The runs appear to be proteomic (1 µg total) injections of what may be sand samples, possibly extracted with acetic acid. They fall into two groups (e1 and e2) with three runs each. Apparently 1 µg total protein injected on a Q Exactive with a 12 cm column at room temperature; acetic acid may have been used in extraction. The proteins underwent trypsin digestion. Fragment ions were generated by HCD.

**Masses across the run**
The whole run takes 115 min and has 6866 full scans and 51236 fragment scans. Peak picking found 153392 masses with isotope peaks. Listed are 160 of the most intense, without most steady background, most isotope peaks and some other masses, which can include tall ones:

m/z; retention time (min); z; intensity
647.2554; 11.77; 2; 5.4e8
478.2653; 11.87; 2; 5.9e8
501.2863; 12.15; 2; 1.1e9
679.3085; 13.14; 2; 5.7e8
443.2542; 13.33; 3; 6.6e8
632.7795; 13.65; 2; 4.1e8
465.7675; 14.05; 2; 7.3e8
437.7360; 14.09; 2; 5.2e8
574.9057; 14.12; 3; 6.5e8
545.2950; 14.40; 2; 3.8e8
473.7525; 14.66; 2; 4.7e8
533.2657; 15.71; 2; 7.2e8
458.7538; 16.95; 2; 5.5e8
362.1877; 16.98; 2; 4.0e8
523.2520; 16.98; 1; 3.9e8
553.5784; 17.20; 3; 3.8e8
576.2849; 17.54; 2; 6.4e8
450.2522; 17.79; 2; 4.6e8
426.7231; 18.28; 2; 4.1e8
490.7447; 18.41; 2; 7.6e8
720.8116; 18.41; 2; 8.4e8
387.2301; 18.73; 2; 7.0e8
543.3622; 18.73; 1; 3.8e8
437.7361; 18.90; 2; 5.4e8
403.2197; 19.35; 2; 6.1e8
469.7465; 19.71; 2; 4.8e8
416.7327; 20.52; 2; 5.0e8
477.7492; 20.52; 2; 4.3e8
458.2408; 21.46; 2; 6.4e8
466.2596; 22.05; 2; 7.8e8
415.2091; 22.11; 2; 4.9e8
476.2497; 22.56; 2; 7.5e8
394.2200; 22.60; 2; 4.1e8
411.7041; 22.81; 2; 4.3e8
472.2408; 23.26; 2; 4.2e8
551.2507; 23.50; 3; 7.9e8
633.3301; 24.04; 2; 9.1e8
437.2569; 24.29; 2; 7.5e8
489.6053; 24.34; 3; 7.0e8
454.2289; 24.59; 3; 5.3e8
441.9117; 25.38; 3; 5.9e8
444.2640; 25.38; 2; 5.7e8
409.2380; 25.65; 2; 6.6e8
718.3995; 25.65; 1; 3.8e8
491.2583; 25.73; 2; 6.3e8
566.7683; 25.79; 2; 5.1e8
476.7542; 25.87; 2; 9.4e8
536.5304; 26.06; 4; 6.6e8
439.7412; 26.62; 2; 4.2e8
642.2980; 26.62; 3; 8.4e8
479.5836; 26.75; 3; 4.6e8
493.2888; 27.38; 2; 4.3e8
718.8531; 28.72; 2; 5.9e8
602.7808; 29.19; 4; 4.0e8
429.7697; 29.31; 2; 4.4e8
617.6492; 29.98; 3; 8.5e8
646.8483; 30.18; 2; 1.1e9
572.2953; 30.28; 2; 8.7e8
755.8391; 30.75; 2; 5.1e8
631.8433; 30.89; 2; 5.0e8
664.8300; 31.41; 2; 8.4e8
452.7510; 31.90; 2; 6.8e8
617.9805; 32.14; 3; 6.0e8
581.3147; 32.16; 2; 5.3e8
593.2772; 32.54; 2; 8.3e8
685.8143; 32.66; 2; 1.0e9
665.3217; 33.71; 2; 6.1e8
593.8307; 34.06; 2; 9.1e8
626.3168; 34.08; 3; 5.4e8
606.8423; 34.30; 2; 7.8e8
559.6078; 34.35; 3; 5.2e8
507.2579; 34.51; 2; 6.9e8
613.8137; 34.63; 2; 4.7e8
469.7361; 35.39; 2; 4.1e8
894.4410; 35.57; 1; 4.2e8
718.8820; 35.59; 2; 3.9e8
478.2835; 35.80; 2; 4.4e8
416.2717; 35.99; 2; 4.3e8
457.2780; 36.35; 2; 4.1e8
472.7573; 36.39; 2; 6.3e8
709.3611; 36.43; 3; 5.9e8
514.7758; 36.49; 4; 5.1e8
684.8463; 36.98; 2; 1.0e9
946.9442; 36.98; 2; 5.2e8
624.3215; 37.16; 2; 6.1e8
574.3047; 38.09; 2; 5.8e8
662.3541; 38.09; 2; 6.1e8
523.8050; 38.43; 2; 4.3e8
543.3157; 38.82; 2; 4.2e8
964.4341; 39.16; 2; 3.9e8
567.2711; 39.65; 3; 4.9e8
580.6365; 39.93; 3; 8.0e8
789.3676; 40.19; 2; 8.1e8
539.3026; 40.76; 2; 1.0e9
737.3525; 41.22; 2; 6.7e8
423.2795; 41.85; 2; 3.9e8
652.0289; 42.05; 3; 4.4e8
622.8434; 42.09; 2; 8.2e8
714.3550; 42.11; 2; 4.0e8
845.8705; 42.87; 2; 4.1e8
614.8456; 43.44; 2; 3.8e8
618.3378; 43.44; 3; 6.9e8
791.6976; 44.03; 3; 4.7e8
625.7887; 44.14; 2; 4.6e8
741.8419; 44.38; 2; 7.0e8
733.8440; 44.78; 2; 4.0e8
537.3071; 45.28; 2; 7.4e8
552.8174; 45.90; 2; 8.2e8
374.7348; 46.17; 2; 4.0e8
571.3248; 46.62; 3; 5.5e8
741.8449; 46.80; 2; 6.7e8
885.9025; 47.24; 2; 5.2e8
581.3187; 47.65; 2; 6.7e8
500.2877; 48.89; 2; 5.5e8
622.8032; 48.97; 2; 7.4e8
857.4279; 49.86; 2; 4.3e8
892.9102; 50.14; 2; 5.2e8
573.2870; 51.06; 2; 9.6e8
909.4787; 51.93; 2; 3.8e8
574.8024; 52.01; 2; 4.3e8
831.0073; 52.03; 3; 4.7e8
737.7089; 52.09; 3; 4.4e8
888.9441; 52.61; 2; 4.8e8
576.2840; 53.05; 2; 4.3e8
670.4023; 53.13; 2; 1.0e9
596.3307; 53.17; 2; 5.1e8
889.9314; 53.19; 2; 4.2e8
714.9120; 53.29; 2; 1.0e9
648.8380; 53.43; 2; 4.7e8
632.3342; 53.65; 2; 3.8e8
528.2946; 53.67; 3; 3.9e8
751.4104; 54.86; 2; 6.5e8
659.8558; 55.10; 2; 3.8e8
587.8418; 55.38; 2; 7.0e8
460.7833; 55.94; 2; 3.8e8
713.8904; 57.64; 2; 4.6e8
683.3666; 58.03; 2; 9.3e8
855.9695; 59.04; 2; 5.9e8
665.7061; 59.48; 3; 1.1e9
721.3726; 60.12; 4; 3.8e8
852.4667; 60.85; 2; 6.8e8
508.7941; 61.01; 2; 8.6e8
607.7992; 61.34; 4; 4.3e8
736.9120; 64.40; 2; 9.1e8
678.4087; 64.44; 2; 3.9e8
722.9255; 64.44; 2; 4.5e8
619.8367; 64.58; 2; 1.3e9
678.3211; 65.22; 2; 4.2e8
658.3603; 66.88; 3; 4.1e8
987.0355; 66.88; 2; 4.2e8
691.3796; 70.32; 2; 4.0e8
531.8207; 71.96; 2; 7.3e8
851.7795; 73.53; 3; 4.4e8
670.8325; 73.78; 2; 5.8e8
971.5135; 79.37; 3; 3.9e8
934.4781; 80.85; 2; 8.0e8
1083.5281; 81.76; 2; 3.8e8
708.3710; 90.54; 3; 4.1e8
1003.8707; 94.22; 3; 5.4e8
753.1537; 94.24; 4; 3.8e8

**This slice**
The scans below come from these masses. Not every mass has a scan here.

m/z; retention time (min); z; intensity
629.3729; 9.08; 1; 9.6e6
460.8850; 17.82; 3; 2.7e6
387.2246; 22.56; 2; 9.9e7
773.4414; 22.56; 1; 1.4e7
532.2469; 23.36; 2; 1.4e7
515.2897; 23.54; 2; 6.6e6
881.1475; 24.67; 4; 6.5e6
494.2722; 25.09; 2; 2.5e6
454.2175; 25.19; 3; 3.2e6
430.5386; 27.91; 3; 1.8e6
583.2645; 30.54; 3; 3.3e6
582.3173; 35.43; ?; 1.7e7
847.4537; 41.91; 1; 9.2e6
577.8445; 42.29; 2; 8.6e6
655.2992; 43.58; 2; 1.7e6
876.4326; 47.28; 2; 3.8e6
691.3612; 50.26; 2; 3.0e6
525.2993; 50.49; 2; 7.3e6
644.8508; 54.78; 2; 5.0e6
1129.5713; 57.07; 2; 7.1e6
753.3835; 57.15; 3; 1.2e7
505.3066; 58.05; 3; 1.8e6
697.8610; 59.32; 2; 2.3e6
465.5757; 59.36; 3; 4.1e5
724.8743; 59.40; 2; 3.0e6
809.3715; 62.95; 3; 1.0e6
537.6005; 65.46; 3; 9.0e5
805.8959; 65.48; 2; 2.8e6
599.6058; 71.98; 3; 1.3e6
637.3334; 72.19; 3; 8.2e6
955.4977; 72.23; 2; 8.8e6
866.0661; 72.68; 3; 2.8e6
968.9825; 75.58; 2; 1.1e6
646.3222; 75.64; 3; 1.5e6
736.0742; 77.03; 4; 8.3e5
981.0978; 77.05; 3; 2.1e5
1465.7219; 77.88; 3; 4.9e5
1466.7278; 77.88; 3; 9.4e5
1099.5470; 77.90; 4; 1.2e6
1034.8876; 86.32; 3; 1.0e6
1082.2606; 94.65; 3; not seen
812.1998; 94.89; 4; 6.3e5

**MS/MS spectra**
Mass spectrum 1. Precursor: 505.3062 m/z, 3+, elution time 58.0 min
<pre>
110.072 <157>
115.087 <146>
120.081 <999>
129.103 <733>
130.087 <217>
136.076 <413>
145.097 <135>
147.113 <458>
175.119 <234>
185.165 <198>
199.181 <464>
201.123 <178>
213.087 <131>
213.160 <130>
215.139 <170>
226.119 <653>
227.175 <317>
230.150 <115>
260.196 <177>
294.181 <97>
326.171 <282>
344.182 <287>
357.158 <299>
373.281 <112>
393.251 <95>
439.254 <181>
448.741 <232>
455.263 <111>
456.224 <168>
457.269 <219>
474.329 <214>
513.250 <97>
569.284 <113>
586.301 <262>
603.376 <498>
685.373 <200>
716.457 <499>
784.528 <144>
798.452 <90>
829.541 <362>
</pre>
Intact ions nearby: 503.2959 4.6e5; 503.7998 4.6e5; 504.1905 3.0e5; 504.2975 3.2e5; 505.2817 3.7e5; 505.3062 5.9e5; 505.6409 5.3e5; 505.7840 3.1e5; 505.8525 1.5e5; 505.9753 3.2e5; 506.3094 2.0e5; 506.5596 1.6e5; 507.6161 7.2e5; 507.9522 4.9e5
Fragment matches:
y1 +K 147.113
y2 +I 260.196
y3 +L 373.281
y4 +T 474.329
y5 +E 603.376
y6 +I 716.457
y7 +L 829.541
b2 +TK 230.150
b4 +PQ 455.263
b5 +M 586.301
b6 +V 685.373
b7 +L 798.452
y1-H2O 129.103
y1-NH3 130.087
internal-IET-H2O 326.171
internal-IET 344.182
internal-PQM 357.158
internal-LIET 457.269
ID: TKPQMVLIETLIK (99%)

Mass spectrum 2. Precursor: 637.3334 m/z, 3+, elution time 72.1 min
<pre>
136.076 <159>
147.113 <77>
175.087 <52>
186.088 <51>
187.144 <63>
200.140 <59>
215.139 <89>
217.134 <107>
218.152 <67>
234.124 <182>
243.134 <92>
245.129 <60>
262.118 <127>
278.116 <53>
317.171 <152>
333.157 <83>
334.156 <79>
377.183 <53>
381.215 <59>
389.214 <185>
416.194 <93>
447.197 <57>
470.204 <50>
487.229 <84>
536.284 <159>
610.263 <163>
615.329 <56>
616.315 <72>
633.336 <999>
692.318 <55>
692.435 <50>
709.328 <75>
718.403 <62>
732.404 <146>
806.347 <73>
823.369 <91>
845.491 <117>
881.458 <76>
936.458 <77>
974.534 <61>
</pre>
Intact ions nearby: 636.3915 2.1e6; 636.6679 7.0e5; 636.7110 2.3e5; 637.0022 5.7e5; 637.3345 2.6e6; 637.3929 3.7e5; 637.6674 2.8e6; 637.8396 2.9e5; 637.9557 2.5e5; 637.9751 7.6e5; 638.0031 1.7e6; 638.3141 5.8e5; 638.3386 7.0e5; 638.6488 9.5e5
Fragment matches:
y1 +K 147.113
y2 +A 218.152
y4 +GN 389.214
y5 +F 536.284
y6 +P 633.336
y6++ 317.171
y7 +V 732.404
y8 +L 845.491
y9 +E 974.534
b2 +NF 262.118
b3 +A 333.157
b4 +N 447.197
b5 +Y 610.263
b6 +V 709.328
b7 +N 823.369
b8 +I 936.458
y2-H2O 200.140
y6-NH3 616.315
b7-NH3 806.347
a2 234.124
internal-AN 186.088
internal-IE-CO 215.139
internal-PF-CO 217.134
internal-IE 243.134
internal-PF 245.129
internal-NY 278.116
internal-NYV 377.183
internal-PFGN 416.194
internal-PFGNA 487.229
Imm-Y 136.076
ID: NFANYVNIELVPFGNAK (99%)

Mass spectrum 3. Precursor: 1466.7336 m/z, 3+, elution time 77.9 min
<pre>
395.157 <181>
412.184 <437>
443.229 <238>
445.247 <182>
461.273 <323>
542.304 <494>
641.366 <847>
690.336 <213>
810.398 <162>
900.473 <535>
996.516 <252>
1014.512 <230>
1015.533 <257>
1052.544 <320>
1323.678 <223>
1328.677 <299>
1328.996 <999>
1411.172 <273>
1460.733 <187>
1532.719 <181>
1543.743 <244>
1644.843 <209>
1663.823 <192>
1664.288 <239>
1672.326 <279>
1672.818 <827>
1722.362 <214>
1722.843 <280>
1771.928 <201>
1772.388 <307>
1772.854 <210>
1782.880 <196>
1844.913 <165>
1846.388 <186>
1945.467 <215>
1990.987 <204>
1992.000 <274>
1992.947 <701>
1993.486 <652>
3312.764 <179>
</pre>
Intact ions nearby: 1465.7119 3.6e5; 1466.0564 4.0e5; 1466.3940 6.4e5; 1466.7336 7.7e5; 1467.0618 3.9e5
Fragment matches:
y4 461.273
y6 +ND 690.336
y8 +PI 900.473
y9 +N 1014.512
y17 1990.987
y30++ 1672.326
y33++ +FVV 1844.913
b4 412.184
b10 1052.544
y9-H2O 996.516
y30-NH3++ 1663.823
b4-NH3 395.157
internal-PPTF 443.229
internal-PTFV 445.247
internal-PPTFVV 641.366
y30++ isotope 1672.818
y17 isotope 1992.000
ID: GPQEPPTFVVPLQADLGDVEEGEPIHLEC[Carbamidomethyl]QVNPINDNSLK selected as M+3 (55%)

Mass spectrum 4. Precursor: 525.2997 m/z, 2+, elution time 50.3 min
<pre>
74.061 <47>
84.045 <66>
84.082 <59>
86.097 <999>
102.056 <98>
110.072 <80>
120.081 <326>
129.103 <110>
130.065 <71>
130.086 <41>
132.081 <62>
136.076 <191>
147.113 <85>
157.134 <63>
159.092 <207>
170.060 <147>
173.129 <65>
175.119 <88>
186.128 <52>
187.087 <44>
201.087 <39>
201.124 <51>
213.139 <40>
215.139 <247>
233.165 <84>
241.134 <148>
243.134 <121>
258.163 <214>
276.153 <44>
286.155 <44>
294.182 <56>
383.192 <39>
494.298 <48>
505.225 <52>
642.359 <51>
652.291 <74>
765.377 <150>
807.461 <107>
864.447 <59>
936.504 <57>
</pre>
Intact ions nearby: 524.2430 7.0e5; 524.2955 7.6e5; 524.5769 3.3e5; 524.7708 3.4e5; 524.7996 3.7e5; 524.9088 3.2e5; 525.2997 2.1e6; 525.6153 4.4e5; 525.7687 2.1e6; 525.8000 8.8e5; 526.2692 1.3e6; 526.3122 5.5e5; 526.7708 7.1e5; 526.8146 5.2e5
Fragment matches:
y1 +K 147.113
y2 +F 294.182
y4 +SL 494.298
y7 +AEI 807.461
y8 +E 936.504
b2 +IE 243.134
y1-H2O 129.103
y1-NH3 130.086
a2 215.139
internal-IS-CO 173.129
internal-EA 201.087
internal-IS 201.124
Imm-E-H2O 84.045
Imm-K-NH3 84.082
Imm-L/I 86.097
Imm-E 102.056
Imm-F 120.081
ID: IEAEISLFK (99%)
Likely interfering peptide: WVLFNDEK (2+, m/z 525.77): y2 276.153, b2 286.155, y4 505.225, y5 652.291, y6 765.377, y7 864.447

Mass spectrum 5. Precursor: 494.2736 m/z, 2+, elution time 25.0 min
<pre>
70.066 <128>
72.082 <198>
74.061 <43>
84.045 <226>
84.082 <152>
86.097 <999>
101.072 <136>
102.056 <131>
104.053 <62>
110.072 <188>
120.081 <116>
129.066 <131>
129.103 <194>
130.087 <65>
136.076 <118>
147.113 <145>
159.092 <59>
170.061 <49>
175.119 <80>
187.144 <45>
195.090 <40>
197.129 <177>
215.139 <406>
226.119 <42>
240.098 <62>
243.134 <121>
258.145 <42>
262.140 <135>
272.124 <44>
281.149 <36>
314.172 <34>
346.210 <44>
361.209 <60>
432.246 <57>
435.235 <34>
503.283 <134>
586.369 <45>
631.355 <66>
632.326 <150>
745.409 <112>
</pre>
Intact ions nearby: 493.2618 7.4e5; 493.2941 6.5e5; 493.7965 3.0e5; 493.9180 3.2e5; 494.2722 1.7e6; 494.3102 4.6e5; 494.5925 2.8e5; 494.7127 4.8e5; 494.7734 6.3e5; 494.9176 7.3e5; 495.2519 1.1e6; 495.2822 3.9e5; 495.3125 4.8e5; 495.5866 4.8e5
Fragment matches:
y1 +K 147.113
y2 +D 262.140
y3 +V 361.209
y4 +A 432.246
y5 +A 503.283
y6 +E 632.326
y7 +I 745.409
b2 +EI 243.134
y1-H2O 129.103
y1-NH3 130.087
a1 102.056
a2 215.139
internal-EAA 272.124
internal-IEA 314.172
Imm-V 72.082
Imm-E-H2O 84.045
Imm-K-NH3 84.082
Imm-L/I 86.097
ID: EIIEAAVDK (99%)

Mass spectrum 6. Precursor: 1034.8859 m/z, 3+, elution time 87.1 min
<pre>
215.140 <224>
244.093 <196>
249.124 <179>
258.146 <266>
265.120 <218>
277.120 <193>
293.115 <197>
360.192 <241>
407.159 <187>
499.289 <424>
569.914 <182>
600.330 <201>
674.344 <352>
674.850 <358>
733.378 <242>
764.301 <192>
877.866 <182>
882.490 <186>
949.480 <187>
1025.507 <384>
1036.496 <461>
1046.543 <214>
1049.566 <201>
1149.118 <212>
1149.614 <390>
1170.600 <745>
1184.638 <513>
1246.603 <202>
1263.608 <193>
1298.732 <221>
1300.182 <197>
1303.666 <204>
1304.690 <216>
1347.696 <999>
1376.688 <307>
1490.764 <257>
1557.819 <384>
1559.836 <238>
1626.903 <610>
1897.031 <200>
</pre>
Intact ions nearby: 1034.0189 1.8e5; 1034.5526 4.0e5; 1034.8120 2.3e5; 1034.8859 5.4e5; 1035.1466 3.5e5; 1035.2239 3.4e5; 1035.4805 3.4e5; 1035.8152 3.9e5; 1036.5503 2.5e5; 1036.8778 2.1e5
Fragment matches: none made
ID: unidentified

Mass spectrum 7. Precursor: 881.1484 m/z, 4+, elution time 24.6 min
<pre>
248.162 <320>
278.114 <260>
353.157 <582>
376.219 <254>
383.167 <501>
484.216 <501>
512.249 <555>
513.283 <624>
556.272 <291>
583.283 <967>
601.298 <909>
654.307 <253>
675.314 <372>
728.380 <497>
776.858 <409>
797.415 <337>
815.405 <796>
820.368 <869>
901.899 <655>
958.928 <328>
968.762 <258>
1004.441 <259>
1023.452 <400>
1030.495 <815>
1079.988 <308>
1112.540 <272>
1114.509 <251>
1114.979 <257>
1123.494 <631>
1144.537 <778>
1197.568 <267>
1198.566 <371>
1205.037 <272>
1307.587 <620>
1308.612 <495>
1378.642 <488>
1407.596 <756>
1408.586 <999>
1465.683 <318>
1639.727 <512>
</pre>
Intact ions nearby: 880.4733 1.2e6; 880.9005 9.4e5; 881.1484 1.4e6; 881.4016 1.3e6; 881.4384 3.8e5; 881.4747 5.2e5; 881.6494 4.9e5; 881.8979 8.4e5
Fragment matches:
y2 +TK 248.162
y3 +Q 376.219
y4 +H 513.283
y6 +SQ 728.380
y7 +S 815.405
y9 +SQ 1030.495
y10 +N 1144.537
y11 +Y 1307.587
y11++ 654.307
y12 +A 1378.642
y13 +S 1465.683
y14++ +S 776.858
y15 +S 1639.727
y15++ 820.368
y16++ +Y 901.899
y17++ +N 958.928
y19++ +NQ 1079.988
y20++ +S 1123.494
y21++ +Y 1205.037
b8 601.298
b10 +PV 797.415
b13 +SNN 1112.540
y20-H2O++ 1114.509
y20-NH3++ 1114.979
b7-H2O 512.249
b8-H2O 583.283
internal-NY 278.114
internal-SQH 353.157
internal-PVSNNY 675.314
ID: VTGGGTGAPVSNNYSNQNYSSSAYNSQSSQHQTK selected as M+1 (98%)

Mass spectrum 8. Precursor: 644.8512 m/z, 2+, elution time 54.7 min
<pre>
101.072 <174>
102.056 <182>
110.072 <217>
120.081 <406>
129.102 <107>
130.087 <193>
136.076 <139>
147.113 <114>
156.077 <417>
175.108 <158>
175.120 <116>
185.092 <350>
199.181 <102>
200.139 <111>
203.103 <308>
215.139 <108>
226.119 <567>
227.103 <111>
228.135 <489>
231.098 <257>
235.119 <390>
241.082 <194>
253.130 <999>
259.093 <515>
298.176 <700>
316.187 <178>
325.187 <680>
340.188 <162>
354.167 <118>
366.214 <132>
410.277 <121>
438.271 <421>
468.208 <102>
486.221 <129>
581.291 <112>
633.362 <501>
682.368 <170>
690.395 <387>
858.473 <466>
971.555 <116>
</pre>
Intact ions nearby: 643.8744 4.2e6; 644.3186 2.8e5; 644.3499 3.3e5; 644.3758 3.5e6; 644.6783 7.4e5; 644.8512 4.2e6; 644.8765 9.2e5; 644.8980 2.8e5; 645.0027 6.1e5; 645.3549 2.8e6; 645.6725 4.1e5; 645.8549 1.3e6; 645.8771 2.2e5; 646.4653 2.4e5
Fragment matches:
y1 +H 156.077
y2 +P 253.130
y3 +I 366.214
y6 +PQV 690.395
b2 +EE 259.093
b4 +IN 486.221
y2-H2O 235.119
b2-H2O 241.082
b3-H2O 354.167
b4-H2O 468.208
b5-H2O 581.291
a1 102.056
a2 231.098
internal-NLP 325.187
internal-INLP 438.271
Imm-Q 101.072
Imm-H 110.072
ID: EEINLPQVIPH (99%)

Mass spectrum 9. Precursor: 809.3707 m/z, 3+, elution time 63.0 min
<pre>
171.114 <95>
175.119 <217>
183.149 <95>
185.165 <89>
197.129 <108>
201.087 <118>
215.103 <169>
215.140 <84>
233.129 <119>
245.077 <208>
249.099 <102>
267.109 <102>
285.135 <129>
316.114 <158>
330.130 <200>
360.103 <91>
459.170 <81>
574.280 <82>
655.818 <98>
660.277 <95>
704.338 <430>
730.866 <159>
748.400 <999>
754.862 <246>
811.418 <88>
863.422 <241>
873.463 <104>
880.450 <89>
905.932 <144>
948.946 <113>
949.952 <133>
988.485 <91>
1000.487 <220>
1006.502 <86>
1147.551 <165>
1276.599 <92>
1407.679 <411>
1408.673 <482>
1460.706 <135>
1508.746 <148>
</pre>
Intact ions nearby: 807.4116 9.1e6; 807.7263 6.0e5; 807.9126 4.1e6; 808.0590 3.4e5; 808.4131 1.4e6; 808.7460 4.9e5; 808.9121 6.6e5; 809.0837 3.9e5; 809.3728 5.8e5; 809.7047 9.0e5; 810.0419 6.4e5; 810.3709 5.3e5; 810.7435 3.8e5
Fragment matches:
y1 +R 175.119
y6 748.400
y7 +D 863.422
y8 +H 1000.487
y9 +F 1147.551
y9++ 574.280
y10++ +Y 655.818
y11 +P 1407.679
y11++ 704.338
y12++ +T 754.862
y13++ +I 811.418
y16++ +SGM 948.946
b2 +VD 215.103
b3 +D 330.130
b4 +E 459.170
internal-IT-H2O 197.129
internal-EA 201.087
internal-IT 215.140
internal-DE 245.077
internal-FH 285.135
internal-DEA 316.114
internal-DDE 360.103
internal-PYFHD 660.277
y11 isotope 1408.673
ID: VDDEASGMITPYFHDPTVFER (99%)

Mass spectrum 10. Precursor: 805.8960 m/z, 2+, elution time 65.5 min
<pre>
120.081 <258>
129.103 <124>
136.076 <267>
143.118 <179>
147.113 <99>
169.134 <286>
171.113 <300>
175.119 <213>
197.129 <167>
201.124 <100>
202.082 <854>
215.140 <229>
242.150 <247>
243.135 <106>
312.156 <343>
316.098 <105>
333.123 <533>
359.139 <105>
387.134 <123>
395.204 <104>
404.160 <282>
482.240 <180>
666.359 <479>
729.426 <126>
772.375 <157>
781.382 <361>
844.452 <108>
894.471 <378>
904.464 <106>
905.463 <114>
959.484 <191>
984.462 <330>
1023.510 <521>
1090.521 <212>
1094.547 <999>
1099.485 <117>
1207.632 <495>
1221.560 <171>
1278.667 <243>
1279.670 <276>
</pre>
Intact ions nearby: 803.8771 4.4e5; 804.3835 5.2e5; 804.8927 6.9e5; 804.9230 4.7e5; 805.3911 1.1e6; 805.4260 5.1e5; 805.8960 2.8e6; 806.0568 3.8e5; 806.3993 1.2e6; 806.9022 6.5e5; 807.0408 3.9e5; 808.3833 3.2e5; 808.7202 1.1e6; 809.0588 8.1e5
Fragment matches:
y1 +R 175.119
y3 +GY 395.204
y4 +S 482.240
y6 +AL 666.359
y7 +D 781.382
y8 +I 894.471
y9 +E 1023.510
y10 +A 1094.547
y11 +L 1207.632
y12 +A 1278.667
b2 +SN 202.082
b3 +M 333.123
b4 +A 404.160
b3-NH3 316.098
b4-NH3 387.134
internal-LS 201.124
internal-EI-CO 215.140
internal-EI 243.135
Imm-Y 136.076
y12 isotope 1279.670
ID: SNMALAEIDALSGYR (99%)

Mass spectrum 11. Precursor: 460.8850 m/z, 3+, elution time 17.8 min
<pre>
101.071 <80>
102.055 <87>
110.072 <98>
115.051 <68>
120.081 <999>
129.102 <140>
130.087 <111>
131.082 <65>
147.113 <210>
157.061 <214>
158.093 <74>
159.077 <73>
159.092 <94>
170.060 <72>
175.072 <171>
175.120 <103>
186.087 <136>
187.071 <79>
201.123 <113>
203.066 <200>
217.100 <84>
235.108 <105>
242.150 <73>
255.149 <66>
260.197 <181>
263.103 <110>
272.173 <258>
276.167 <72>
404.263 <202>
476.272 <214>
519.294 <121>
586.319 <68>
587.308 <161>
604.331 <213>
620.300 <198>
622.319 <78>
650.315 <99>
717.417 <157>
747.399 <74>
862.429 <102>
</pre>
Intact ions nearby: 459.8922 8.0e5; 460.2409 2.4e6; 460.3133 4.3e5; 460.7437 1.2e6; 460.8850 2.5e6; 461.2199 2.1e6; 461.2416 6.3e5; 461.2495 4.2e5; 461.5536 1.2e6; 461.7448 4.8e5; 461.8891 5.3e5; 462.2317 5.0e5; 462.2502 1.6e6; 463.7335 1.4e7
Fragment matches:
y1 +K 147.113
y3 +TR 404.263
y4 +D 519.294
y6 +EV 747.399
y7 +D 862.429
b2 +FD 263.103
y1-H2O 129.102
y1-NH3 130.087
a2 235.108
Imm-E 102.055
Imm-F 120.081
ID: FDANADEVDTRK (99%)

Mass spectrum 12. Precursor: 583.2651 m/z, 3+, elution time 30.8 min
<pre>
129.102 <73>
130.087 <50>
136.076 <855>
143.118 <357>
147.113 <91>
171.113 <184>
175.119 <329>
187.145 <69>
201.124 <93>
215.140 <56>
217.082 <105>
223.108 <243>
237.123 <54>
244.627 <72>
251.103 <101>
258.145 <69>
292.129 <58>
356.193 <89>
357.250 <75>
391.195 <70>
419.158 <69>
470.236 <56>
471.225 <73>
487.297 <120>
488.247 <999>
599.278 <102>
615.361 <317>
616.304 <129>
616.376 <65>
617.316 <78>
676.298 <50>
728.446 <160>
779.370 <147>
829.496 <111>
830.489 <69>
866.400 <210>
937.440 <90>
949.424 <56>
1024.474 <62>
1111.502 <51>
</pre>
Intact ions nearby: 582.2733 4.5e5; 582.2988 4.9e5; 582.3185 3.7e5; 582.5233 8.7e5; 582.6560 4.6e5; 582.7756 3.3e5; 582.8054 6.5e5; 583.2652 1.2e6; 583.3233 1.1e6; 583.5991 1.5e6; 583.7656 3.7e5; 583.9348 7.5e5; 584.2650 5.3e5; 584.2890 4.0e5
Fragment matches:
y1 +R 175.119
y3 +TD 391.195
y4 +P 488.247
y4++ 244.627
y5 +Q 616.304
y6 +Y 779.370
y7 +S 866.400
y8 +A 937.440
y9 +S 1024.474
y10 +S 1111.502
b2 +GL 171.113
b3 +S 258.145
y4-H2O 470.236
y4-NH3 471.225
y5-NH3 599.278
a2 143.118
internal-LS 201.124
internal-DT 217.082
internal-SY-CO 223.108
internal-SY 251.103
internal-YQ 292.129
Imm-Y 136.076
ID: GLSYDTSSASYQPTDR (99%)

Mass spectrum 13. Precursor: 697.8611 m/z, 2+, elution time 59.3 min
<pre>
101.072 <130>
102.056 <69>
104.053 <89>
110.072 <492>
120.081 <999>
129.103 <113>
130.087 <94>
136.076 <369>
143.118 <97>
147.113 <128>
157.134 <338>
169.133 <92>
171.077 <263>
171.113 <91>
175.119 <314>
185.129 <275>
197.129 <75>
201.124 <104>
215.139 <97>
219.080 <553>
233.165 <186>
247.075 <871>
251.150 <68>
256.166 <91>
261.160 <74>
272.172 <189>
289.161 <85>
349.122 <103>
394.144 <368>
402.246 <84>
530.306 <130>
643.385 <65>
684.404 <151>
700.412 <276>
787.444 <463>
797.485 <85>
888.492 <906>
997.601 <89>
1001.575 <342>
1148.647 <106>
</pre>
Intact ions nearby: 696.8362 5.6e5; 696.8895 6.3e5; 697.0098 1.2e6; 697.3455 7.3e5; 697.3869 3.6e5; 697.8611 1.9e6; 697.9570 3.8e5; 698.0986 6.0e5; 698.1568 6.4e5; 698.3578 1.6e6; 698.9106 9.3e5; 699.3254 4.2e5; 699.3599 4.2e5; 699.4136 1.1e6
Fragment matches:
y1 +R 175.119
y2 +N 289.161
y3 +I 402.246
y4 +Q 530.306
y5 +L 643.385
y6 +G 700.412
y7 +S 787.444
y8 +T 888.492
y9 +L 1001.575
y10 +F 1148.647
b2 +DM 247.075
b3 +F 394.144
a2 219.080
internal-GL-CO 143.118
internal-GL 171.113
internal-LT-H2O 197.129
internal-LT 215.139
internal-FL-CO 233.165
internal-FL 261.160
Imm-Q 101.072
Imm-M 104.053
Imm-F 120.081
ID: DMFLTSGLQINR (99%)

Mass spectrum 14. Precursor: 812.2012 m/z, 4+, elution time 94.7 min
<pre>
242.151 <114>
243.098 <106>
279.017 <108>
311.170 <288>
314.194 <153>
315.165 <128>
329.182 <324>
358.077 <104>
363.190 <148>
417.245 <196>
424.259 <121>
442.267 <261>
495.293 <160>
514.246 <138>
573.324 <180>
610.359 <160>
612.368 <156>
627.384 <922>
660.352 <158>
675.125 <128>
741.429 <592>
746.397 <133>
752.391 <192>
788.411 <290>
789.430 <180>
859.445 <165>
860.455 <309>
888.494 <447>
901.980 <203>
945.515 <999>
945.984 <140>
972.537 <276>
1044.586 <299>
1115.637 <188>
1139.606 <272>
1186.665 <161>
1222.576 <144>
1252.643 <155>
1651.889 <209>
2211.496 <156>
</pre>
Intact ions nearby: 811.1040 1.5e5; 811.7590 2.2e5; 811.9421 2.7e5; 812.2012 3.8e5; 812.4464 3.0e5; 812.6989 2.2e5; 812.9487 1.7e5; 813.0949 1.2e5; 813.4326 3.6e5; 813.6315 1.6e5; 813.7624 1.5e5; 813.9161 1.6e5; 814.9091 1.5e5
Fragment matches:
y3 +LER 417.245
y5 +PL 627.384
y5++ 314.194
y6 +N 741.429
y7 +F 888.494
y8 +G 945.515
y9 +V 1044.586
y10 +A 1115.637
y11 +A 1186.665
b3 +ISQ 329.182
b4 +I 442.267
y5-NH3 610.359
b3-H2O 311.170
b4-H2O 424.259
internal-QI 242.151
ID: ISQILAVENPTSVEIHDVLAAVGFNPLLER selected as M+1 (85%)

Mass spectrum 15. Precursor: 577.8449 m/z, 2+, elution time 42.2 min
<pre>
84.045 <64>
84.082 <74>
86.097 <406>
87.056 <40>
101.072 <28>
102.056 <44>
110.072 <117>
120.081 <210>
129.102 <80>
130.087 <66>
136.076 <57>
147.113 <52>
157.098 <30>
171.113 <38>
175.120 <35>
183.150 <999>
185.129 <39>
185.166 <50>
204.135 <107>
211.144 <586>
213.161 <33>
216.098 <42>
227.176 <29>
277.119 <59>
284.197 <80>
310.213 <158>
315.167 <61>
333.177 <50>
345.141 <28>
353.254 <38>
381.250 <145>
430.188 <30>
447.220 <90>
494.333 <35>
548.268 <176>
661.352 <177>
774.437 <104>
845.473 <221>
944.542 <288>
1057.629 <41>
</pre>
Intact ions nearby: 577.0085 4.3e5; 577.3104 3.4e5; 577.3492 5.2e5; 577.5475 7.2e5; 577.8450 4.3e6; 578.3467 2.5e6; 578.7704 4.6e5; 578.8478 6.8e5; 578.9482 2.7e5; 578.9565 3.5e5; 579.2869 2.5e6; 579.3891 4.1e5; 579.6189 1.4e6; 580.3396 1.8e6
Fragment matches:
y1 +K 147.113
y2 +G 204.135
y3 +E 333.177
y4 +N 447.220
y5 +T 548.268
y6 +L 661.352
y7 +I 774.437
y8 +A 845.473
y9 +V 944.542
y10 +I 1057.629
b2 +PI 211.144
b3 +V 310.213
b4 +A 381.250
b5 +I 494.333
y1-H2O 129.102
y1-NH3 130.087
y3-H2O 315.167
a2 183.150
a4 353.254
internal-VA 171.113
internal-AI 185.129
internal-IV-CO 185.166
internal-IV 213.161
internal-TN 216.098
internal-IL 227.176
internal-IVA 284.197
internal-TNE 345.141
Imm-E-H2O 84.045
Imm-K-NH3 84.082
Imm-L/I 86.097
Imm-N 87.056
Imm-E 102.056
ID: PIVAILTNEGK (99%)

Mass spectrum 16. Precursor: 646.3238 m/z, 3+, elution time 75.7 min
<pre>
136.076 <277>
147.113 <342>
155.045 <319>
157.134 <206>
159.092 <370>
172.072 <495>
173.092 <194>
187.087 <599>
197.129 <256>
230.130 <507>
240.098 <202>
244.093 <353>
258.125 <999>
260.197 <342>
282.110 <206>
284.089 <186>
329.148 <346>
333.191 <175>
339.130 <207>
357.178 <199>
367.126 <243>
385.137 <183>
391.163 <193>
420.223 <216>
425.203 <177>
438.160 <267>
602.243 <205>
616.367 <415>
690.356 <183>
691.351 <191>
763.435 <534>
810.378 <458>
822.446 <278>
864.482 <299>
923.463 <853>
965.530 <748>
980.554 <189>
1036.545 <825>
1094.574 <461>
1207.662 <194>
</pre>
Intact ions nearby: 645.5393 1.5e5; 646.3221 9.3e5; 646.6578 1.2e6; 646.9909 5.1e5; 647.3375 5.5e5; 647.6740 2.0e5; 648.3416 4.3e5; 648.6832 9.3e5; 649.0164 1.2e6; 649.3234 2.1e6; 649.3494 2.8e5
Fragment matches:
y1 +K 147.113
y2 +L 260.197
y5 +NEI 616.367
y6 +F 763.435
y7 +T 864.482
y8 +T 965.530
y9 +E 1094.574
y10 +I 1207.662
b2 +GN 172.072
b6 602.243
b2-NH3 155.045
b3-NH3 284.089
b4-NH3 385.137
internal-AEQ 329.148
internal-NEI 357.178
internal-FNE 391.163
ID: GNETAEQIETTFNEILK (99%)

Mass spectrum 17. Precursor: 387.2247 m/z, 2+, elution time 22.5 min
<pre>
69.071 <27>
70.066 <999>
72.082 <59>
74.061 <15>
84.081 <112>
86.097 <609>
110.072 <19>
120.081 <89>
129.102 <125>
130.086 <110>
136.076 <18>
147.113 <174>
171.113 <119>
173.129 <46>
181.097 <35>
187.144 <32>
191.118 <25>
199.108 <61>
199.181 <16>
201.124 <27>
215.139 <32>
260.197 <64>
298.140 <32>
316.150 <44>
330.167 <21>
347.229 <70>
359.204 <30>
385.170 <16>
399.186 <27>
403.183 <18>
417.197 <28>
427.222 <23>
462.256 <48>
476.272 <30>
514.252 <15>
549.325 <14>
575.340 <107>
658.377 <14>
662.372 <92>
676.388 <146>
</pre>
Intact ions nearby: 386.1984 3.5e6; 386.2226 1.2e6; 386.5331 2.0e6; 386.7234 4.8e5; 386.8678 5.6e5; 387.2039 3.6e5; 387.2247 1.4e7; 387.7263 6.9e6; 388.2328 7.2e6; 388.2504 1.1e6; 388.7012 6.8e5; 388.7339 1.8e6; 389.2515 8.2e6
Fragment matches:
y1 +K 147.113
y2 +L 260.197
y3 +S 347.229
y4 +D 462.256
y5 +L 575.340
y6 +T 676.388
b2 +PT 199.108
b4 +LD 427.222
b5 +S 514.252
y1-H2O 129.102
y1-NH3 130.086
y6-H2O 658.377
b2-H2O 181.097
a2 171.113
internal-SL-CO 173.129
internal-TL-CO 187.144
internal-SL 201.124
internal-TL 215.139
internal-LDS-H2O 298.140
internal-LDS 316.150
internal-TLD 330.167
internal-TLDS 417.197
Imm-P 70.066
Imm-T 74.061
Imm-K-NH3 84.081
Imm-L/I 86.097
ID: PTLDSLK (90%)

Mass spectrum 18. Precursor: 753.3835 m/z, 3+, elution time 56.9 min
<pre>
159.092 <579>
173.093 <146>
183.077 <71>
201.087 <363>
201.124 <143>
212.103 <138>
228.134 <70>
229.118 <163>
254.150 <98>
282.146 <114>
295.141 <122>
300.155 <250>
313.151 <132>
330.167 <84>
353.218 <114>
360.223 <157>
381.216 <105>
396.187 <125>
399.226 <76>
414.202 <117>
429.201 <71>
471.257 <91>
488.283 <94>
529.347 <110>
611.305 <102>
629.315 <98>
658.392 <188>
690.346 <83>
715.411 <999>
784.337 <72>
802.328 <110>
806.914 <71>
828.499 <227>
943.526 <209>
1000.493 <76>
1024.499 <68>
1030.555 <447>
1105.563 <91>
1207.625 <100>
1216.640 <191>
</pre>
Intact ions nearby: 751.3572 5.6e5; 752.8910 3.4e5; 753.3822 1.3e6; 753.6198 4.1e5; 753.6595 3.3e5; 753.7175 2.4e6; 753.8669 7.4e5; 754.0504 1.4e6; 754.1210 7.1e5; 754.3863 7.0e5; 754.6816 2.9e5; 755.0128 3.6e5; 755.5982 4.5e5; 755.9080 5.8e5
Fragment matches:
y3 +NVK 360.223
y4 +Q 488.283
y6 +GL 658.392
y7 +G 715.411
y8 +I 828.499
y9 +D 943.526
y10 +S 1030.555
y11 +W 1216.640
b2 +EA 201.087
b3 +V 300.155
b4 +V 399.226
b6 +ET 629.315
y4-NH3 471.257
y15-NH3++ 806.914
b2-H2O 183.077
b3-H2O 282.146
b4-H2O 381.216
b6-H2O 611.305
b10-H2O 1024.499
a2 173.093
internal-VE-CO 201.124
internal-PN 212.103
internal-IGG 228.134
internal-VE 229.118
internal-TPN-H2O 295.141
internal-TPN 313.151
internal-VET 330.167
internal-TPNT 414.202
Imm-W 159.092
ID: EAVVETPNTTWSDIGGLQNVK (99%)

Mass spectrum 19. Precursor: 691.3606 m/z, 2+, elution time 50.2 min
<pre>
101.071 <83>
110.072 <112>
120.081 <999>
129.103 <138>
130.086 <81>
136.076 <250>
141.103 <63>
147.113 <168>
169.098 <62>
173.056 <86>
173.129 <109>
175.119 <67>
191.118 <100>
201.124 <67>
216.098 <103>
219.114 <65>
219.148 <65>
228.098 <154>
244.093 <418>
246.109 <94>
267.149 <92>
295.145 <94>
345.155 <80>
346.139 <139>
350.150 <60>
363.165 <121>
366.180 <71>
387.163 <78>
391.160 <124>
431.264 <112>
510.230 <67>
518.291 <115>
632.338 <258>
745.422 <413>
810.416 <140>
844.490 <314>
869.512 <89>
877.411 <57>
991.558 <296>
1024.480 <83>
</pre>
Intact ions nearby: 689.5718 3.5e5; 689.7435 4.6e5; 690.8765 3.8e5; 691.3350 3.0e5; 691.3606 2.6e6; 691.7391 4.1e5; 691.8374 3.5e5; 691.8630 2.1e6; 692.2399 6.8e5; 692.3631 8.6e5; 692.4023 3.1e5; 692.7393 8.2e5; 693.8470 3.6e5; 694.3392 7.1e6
Fragment matches:
y1 +K 147.113
y4 +GQV 431.264
y5 +S 518.291
y6 +N 632.338
y7 +I 745.422
y8 +V 844.490
y9 +F 991.558
b2 +GD 173.056
b3 +A 244.093
b4 +F 391.160
y1-H2O 129.103
y1-NH3 130.086
a3 216.098
a4 363.165
internal-AF-CO 191.118
internal-AF 219.114
internal-FF-CO 267.149
internal-FF 295.145
internal-AFF 366.180
internal-NSGQ 387.163
Imm-Q 101.071
Imm-F 120.081
ID: GDAFFVINSGQVK (99%)

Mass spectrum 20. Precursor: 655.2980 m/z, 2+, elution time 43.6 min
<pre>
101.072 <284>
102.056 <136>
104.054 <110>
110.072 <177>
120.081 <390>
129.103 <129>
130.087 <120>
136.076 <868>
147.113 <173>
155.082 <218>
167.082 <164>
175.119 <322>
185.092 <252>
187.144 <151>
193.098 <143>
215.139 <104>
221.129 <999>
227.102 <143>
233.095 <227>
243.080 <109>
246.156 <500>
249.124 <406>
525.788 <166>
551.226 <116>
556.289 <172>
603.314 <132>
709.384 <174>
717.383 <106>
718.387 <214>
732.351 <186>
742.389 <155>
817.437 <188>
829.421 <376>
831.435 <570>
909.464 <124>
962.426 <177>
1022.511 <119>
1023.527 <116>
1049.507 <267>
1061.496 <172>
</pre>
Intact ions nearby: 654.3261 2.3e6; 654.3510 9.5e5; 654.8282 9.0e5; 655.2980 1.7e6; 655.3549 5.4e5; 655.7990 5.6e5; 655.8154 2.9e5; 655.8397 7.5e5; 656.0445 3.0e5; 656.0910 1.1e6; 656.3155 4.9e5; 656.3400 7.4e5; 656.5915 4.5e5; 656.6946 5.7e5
Fragment matches:
y1 +R 175.119
y2 +A 246.156
y4 +YF 556.289
y6 +SV 742.389
y7 +S 829.421
y9 +GY 1049.507
b2-H2O 243.080
a1 102.056
a2 233.095
Imm-M 104.054
Imm-F 120.081
Imm-Y 136.076
ID: EMGYSSVYFAR (99%)

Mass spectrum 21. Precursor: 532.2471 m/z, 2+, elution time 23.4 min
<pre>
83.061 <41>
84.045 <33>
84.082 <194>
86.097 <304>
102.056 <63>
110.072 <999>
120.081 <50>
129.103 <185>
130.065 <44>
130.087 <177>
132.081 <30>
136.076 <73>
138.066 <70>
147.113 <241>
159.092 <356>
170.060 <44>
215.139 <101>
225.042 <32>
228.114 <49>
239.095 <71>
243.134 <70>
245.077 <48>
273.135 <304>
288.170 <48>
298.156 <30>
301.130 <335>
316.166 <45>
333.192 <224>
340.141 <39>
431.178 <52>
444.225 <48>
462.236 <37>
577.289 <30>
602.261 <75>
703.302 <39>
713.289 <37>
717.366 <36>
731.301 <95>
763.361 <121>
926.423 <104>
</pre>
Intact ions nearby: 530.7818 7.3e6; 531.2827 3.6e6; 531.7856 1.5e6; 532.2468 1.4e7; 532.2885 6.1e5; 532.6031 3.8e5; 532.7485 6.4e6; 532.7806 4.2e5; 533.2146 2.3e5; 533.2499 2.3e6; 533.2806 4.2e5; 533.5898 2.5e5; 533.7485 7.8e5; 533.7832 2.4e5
Fragment matches:
y1 +K 147.113
y2 +W 333.192
y3 +E 462.236
y6 +SVD 763.361
y7 +Y 926.423
b2 +HY 301.130
b5 +SVD 602.261
b6 +E 731.301
y1-H2O 129.103
y1-NH3 130.087
y2-NH3 316.166
y3-H2O 444.225
b6-H2O 713.289
a2 273.135
a6 703.302
internal-DE 245.077
internal-SVDE 431.178
Imm-E-H2O 84.045
Imm-K-NH3 84.082
Imm-E 102.056
Imm-H 110.072
Imm-Y 136.076
Imm-W 159.092
ID: HYSVDEWK (99%)

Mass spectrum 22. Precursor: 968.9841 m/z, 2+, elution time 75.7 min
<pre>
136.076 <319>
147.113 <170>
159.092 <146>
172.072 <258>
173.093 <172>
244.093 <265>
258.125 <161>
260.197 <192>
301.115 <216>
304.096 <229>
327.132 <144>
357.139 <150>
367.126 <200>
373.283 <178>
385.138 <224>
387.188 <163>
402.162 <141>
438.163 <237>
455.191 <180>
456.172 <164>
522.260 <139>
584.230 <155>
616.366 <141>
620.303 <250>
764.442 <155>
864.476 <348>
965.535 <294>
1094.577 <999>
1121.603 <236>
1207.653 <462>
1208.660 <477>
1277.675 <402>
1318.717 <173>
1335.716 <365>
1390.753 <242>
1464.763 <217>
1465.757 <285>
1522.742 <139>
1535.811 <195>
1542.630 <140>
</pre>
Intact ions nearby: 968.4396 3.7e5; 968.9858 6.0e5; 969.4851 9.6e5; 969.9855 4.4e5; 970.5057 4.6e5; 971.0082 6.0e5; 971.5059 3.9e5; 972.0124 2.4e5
The same neutral mass as scan 16, at another charge and at about the same time. Shared peaks include scan 16's b2, y1, y2, y5, y7, y8, y9 and y10.
Fragment matches:
y1 +K 147.113
y2 +L 260.197
y3 +I 373.283
y5 +NE 616.366
y7 +TF 864.476
y8 +T 965.535
y9 +E 1094.577
y10 +I 1207.653
y11 +Q 1335.716
y12 +E 1464.763
y13 +A 1535.811
b2 +GN 172.072
b3 +E 301.115
b4 +T 402.162
b4-NH3 385.138
b5-H2O 455.191
b5-NH3 456.172
b6-H2O 584.230
internal-TA 173.093
internal-NE 244.093
y10 isotope 1208.660
y12 isotope 1465.757
ID: GNETAEQIETTFNEILK (99%)

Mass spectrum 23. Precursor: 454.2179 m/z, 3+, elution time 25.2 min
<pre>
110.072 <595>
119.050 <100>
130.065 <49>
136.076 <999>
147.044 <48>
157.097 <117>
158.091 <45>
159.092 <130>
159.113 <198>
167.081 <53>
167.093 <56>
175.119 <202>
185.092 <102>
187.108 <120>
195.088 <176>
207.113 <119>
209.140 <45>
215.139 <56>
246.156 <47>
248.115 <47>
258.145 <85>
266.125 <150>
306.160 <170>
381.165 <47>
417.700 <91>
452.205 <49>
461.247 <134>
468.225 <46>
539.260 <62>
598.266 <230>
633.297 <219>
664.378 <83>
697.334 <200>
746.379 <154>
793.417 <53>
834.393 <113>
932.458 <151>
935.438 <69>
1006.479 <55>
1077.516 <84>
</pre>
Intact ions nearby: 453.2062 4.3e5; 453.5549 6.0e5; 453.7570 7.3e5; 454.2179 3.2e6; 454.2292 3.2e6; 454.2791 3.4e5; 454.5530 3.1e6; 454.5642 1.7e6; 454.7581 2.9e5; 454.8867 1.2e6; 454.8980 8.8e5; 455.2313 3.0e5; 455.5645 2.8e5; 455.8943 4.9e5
Fragment matches:
y1 +R 175.119
y2 +A 246.156
y4 +NT 461.247
y6 +GD 633.297
y7 +L 746.379
y8 +W 932.458
y1-NH3 158.091
a2 207.113
internal-GH-CO 167.093
internal-GH 195.088
internal-AGH 266.125
internal-GHW 381.165
internal-AGHW 452.205
Imm-H 110.072
Imm-Y 136.076
Imm-W 159.092
ID: YAGHWLGDNTAR (99%)

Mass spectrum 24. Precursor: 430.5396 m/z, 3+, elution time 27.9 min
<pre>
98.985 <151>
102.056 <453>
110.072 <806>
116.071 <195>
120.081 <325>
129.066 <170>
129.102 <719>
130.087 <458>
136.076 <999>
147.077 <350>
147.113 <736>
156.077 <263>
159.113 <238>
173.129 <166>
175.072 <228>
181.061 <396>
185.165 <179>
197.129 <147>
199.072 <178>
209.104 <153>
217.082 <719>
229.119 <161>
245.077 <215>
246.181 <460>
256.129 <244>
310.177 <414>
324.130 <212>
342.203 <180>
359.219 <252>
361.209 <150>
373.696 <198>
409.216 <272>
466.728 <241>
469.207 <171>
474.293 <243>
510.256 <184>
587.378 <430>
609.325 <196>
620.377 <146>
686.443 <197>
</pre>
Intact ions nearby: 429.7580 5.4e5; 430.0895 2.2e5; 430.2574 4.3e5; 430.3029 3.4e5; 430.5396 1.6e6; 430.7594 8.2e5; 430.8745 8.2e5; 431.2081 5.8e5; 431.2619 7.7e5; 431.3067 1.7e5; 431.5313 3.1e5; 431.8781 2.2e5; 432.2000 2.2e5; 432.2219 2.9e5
Fragment matches:
y1 +K 147.113
y2 +Y 310.177
y4 +AE 510.256
y5 +V 609.325
y6++ +H 373.696
y7++ +A 409.216
y8++ +D 466.728
b2 +DE 245.077
y1-H2O 129.102
y1-NH3 130.087
y2-NH3++ 147.077
a2 217.082
internal-AH 209.104
internal-LD 229.119
internal-DAH 324.130
Imm-E 102.056
Imm-H 110.072
Imm-Y 136.076
ID: DELDAHVAEYK (99%)

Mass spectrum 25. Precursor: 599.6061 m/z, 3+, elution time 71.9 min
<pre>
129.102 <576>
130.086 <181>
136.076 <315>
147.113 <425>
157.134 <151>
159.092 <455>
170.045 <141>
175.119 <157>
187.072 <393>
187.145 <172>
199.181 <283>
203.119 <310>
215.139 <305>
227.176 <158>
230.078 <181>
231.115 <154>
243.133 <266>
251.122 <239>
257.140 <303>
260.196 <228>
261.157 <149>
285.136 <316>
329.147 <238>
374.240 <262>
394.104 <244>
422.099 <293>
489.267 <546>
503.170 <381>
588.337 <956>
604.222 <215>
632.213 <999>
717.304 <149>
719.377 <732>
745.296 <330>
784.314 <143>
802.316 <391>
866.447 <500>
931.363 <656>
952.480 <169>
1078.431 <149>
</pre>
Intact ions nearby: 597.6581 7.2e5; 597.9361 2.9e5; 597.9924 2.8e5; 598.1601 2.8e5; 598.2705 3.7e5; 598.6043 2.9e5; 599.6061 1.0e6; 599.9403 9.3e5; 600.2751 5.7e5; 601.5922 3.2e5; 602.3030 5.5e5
Fragment matches:
y1 +K 147.113
y2 +L 260.196
y3 +N 374.240
y4 +D 489.267
y5 +V 588.337
y6 +M 719.377
y7 +F 866.447
b2 +HF 285.136
b4 +CD 503.170
b5 +E 632.213
b6 +L 745.296
b7 +G 802.316
b8 +E 931.363
b9 +F 1078.431
y1-H2O 129.102
y1-NH3 130.086
b7-H2O 784.314
a2 257.140
a5 604.222
a6 717.304
internal-GE 187.072
internal-EL-CO 215.139
internal-DN 230.078
internal-MV 231.115
internal-EL 243.133
internal-VDN 329.147
ID: HFCDELGEFMVDNLK (99%)

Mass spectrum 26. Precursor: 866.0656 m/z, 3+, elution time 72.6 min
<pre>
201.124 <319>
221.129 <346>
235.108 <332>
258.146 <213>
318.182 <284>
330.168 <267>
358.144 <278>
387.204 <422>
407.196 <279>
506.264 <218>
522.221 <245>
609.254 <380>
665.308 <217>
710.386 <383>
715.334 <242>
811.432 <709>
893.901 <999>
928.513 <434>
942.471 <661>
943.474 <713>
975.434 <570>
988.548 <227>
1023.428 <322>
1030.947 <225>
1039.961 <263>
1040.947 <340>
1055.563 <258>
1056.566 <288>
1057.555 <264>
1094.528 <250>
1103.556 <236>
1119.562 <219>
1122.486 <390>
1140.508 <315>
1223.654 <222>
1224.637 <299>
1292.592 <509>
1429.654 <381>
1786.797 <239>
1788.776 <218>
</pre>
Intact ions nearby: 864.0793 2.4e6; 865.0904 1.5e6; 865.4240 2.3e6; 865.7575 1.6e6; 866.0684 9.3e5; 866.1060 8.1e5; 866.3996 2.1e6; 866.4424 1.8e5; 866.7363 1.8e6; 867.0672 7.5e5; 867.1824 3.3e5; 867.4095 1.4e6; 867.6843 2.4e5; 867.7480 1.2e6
Fragment matches:
y3 +MEK 407.196
y4 +D 522.221
y5 +S 609.254
y8 +NNW 1023.428
y9 +V 1122.486
y11 +GI 1292.592
y12 +H 1429.654
y12++ 715.334
y15 +PME 1786.797
y15++ 893.901
y16++ +Y 975.434
y17++ +E 1039.961
b3 +GLF 318.182
y2-H2O 258.146
y17-H2O++ 1030.947
b4-H2O 387.204
internal-SI 201.124
internal-FS 235.108
internal-SIE 330.168
internal-PME 358.144
internal-PMEHGI 665.308
ID: GLFSIEYPMEHGIVNNWSDMEK (99%)

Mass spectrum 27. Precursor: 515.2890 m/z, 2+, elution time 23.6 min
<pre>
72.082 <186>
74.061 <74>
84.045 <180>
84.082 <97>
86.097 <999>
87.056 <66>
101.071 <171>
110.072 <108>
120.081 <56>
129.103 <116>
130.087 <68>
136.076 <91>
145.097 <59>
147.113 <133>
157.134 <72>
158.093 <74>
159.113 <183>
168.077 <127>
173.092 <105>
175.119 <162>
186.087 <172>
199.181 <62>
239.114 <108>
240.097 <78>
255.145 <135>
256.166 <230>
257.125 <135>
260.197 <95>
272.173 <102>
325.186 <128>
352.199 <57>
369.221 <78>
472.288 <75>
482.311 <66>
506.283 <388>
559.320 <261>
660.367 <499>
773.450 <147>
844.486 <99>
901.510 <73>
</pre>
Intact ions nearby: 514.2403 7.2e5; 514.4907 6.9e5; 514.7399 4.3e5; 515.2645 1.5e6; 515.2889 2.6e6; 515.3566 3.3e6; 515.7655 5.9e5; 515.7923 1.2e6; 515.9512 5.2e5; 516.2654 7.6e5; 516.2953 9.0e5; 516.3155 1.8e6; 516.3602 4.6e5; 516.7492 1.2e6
Fragment matches:
y1 +R 175.119
y2 +P 272.173
y4 +SL 472.288
y5 +S 559.320
y6 +T 660.367
y7 +I 773.450
y8 +A 844.486
y9 +G 901.510
b2 +QG 186.087
b3 +A 257.125
y2-NH3 255.145
b2-H2O 168.077
b3-H2O 239.114
b3-NH3 240.097
b4-H2O 352.199
a1 101.071
a2 158.093
parent-H2O++ 506.283
Imm-T 74.061
Imm-Q-NH3 84.045
Imm-L/I 86.097
ID: QGAITSSLPR (99%)

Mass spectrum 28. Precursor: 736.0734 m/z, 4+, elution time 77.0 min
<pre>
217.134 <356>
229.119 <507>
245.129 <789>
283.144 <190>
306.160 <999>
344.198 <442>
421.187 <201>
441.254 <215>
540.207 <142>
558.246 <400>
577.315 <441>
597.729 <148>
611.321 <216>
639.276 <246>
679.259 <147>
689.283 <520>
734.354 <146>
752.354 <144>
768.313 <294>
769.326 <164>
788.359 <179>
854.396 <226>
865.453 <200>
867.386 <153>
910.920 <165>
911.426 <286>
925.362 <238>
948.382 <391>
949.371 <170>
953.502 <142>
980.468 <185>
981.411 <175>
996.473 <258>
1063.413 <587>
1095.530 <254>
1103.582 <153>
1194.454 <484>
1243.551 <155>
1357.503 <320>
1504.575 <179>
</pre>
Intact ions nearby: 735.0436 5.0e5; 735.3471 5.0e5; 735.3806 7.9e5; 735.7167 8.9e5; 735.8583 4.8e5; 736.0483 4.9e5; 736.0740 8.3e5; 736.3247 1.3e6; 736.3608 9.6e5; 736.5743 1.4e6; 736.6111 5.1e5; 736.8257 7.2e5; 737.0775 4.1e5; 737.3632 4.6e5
Fragment matches:
y2 +MR 306.160
y3 +D 421.187
y4 +H 558.246
y5 +M 689.283
y6 +V 788.359
y7 +C[Carbamidomethyl] 948.382
y8 +D 1063.413
y9 +M 1194.454
y9++ 597.729
y10 +Y 1357.503
y10++ 679.259
y11 +F 1504.575
y16++ 981.411
b2 +VE 229.119
b7 768.313
b8 +V 867.386
b9 +L 980.468
ID: VEESGEHVLLGTGEFYMDC[Carbamidomethyl]VMHDMR (99%)

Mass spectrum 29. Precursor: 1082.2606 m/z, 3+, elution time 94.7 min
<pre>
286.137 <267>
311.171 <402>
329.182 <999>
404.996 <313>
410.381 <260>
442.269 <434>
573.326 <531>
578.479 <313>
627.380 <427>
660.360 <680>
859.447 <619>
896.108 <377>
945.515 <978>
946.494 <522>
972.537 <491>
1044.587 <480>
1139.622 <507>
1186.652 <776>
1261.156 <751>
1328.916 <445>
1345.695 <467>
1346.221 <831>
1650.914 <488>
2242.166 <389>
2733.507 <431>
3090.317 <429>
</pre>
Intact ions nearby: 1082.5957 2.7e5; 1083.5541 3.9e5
Fragment matches:
y5 627.380
y8 +GFN 945.515
y9 +V 1044.587
y11 +AA 1186.652
y15 1650.914
y25++ 1345.695
b3 +ISQ 329.182
b4 +I 442.269
b3-H2O 311.171
ID: ISQILAVENPTSVEIHDVLAAVGFNPLLER (90%)

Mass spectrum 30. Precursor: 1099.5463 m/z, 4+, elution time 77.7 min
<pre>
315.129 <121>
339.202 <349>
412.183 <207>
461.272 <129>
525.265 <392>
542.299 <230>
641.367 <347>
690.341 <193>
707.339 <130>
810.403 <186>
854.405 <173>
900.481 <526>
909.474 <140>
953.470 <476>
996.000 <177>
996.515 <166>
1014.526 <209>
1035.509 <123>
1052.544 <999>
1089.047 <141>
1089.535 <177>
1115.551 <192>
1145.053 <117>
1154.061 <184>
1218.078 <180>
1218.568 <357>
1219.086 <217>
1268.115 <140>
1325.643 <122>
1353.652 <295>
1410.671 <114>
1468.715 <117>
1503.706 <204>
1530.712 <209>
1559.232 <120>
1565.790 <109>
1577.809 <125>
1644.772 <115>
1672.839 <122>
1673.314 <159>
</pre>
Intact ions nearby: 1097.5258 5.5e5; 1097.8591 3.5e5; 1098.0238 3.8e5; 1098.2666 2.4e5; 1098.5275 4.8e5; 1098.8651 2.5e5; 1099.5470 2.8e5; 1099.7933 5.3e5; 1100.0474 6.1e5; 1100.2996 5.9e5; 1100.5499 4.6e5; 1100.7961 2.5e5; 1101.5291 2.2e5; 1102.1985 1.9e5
Fragment matches:
y4 461.272
y6 +ND 690.341
y8 +PI 900.481
y9 +N 1014.526
y13 1530.712
y17++ 996.000
y19++ +GE 1089.047
y21++ +EE 1218.078
y24++ +GDV 1353.652
b4 412.183
b7 +PPT 707.339
b8 +F 854.405
b9 +V 953.470
b10 +V 1052.544
y9-H2O 996.515
y20-NH3++ 1145.053
b10-NH3 1035.509
b16-NH3 1672.839
internal-QAD 315.129
internal-PLQ 339.202
internal-PLQAD 525.265
internal-PPTFV 542.299
internal-PPTFVV 641.367
ID: GPQEPPTFVVPLQADLGDVEEGEPIHLEC[Carbamidomethyl]QVNPINDNSLK (90%)

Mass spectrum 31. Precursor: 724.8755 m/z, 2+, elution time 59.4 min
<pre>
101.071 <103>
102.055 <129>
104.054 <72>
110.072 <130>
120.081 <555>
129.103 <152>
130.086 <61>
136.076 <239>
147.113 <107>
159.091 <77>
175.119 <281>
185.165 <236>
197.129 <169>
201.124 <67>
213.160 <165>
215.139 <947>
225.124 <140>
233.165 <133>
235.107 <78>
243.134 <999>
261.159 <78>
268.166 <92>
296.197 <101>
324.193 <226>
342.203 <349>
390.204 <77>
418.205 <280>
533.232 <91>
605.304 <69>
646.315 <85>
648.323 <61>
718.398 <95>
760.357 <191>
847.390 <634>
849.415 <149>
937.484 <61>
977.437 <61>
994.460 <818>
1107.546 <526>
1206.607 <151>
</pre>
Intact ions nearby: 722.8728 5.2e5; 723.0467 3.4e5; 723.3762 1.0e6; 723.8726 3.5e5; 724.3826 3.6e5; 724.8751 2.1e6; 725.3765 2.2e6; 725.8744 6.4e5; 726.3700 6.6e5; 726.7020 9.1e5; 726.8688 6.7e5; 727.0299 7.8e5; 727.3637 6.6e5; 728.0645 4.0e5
Fragment matches:
y1 +R 175.119
y3 +NE 418.205
y4 +D 533.232
y5 +L 646.315
y6 +N 760.357
y7 +S 847.390
y8 +F 994.460
y9 +L 1107.546
y10 +V 1206.607
b2 +EL 243.134
b3 +V 342.203
y8-NH3 977.437
b2-H2O 225.124
b3-H2O 324.193
a1 102.055
a2 215.139
internal-LV-CO 185.165
internal-LV 213.160
internal-LF-CO 233.165
internal-FS 235.107
internal-LF 261.159
Imm-F 120.081
ID: ELVLFSNLDNER (99%)

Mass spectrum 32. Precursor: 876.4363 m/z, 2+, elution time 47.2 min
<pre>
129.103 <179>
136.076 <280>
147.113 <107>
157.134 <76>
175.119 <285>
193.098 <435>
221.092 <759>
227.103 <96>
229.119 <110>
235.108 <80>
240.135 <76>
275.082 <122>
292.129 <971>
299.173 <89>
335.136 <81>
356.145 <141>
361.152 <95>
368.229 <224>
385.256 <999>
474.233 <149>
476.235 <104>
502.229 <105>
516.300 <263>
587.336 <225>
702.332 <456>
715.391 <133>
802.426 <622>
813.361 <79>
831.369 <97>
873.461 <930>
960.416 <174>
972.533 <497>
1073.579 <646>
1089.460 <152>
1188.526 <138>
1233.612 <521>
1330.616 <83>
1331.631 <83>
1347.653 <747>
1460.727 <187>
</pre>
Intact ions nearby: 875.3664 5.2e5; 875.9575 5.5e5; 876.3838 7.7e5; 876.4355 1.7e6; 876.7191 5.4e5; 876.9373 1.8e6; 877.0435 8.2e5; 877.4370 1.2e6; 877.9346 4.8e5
Fragment matches:
y1 +R 175.119
y3 +PL 385.256
y4 +M 516.300
y5 +A 587.336
y6 +Q 715.391
y7 +S 802.426
y8 +A 873.461
y9 +V 972.533
y10 +T 1073.579
y11 +C[Carbamidomethyl] 1233.612
y12 +N 1347.653
y13 +L 1460.727
b2 +GY 221.092
b3 +A 292.129
y3-NH3 368.229
y12-NH3 1330.616
b5-NH3 502.229
a2 193.098
internal-YA 235.108
internal-NC[Carbamidomethyl] 275.082
internal-ALN 299.173
internal-C[Carbamidomethyl]TV 361.152
Imm-Y 136.076
y12-NH3 isotope 1331.631
ID: GYALNC[Carbamidomethyl]TVASQAMPLR (99%)

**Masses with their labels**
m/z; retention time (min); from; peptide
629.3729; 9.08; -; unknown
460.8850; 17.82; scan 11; FDANADEVDTRK
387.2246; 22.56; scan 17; PTLDSLK
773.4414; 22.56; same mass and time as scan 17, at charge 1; PTLDSLK
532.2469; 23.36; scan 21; HYSVDEWK
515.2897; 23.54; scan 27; QGAITSSLPR
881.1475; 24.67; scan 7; VTGGGTGAPVSNNYSNQNYSSSAYNSQSSQHQTK selected as M+1
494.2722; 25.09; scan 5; EIIEAAVDK
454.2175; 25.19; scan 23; YAGHWLGDNTAR
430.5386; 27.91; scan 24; DELDAHVAEYK
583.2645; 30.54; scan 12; GLSYDTSSASYQPTDR
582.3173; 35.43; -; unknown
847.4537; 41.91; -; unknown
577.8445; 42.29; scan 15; PIVAILTNEGK
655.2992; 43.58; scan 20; EMGYSSVYFAR
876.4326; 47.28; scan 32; GYALNC[Carbamidomethyl]TVASQAMPLR
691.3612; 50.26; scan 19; GDAFFVINSGQVK
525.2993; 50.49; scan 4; IEAEISLFK
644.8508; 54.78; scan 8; EEINLPQVIPH
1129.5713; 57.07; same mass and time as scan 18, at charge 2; EAVVETPNTTWSDIGGLQNVK
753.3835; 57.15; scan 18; EAVVETPNTTWSDIGGLQNVK
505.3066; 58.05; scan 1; TKPQMVLIETLIK
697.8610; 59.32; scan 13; DMFLTSGLQINR
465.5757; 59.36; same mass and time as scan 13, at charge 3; DMFLTSGLQINR
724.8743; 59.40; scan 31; ELVLFSNLDNER
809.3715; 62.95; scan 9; VDDEASGMITPYFHDPTVFER
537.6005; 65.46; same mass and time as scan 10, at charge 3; SNMALAEIDALSGYR
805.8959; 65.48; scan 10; SNMALAEIDALSGYR
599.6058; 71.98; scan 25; HFCDELGEFMVDNLK
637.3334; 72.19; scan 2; NFANYVNIELVPFGNAK
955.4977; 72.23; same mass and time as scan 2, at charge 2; NFANYVNIELVPFGNAK
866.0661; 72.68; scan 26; GLFSIEYPMEHGIVNNWSDMEK
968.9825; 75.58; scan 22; GNETAEQIETTFNEILK
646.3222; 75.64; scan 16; GNETAEQIETTFNEILK
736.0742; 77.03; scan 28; VEESGEHVLLGTGEFYMDC[Carbamidomethyl]VMHDMR
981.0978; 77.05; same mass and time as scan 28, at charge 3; VEESGEHVLLGTGEFYMDC[Carbamidomethyl]VMHDMR
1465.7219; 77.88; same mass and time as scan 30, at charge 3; GPQEPPTFVVPLQADLGDVEEGEPIHLEC[Carbamidomethyl]QVNPINDNSLK
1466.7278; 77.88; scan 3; GPQEPPTFVVPLQADLGDVEEGEPIHLEC[Carbamidomethyl]QVNPINDNSLK selected as M+3 (uncertain)
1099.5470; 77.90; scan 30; GPQEPPTFVVPLQADLGDVEEGEPIHLEC[Carbamidomethyl]QVNPINDNSLK
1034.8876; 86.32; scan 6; unknown
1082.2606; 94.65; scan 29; ISQILAVENPTSVEIHDVLAAVGFNPLLER
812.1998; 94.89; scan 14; ISQILAVENPTSVEIHDVLAAVGFNPLLER selected as M+1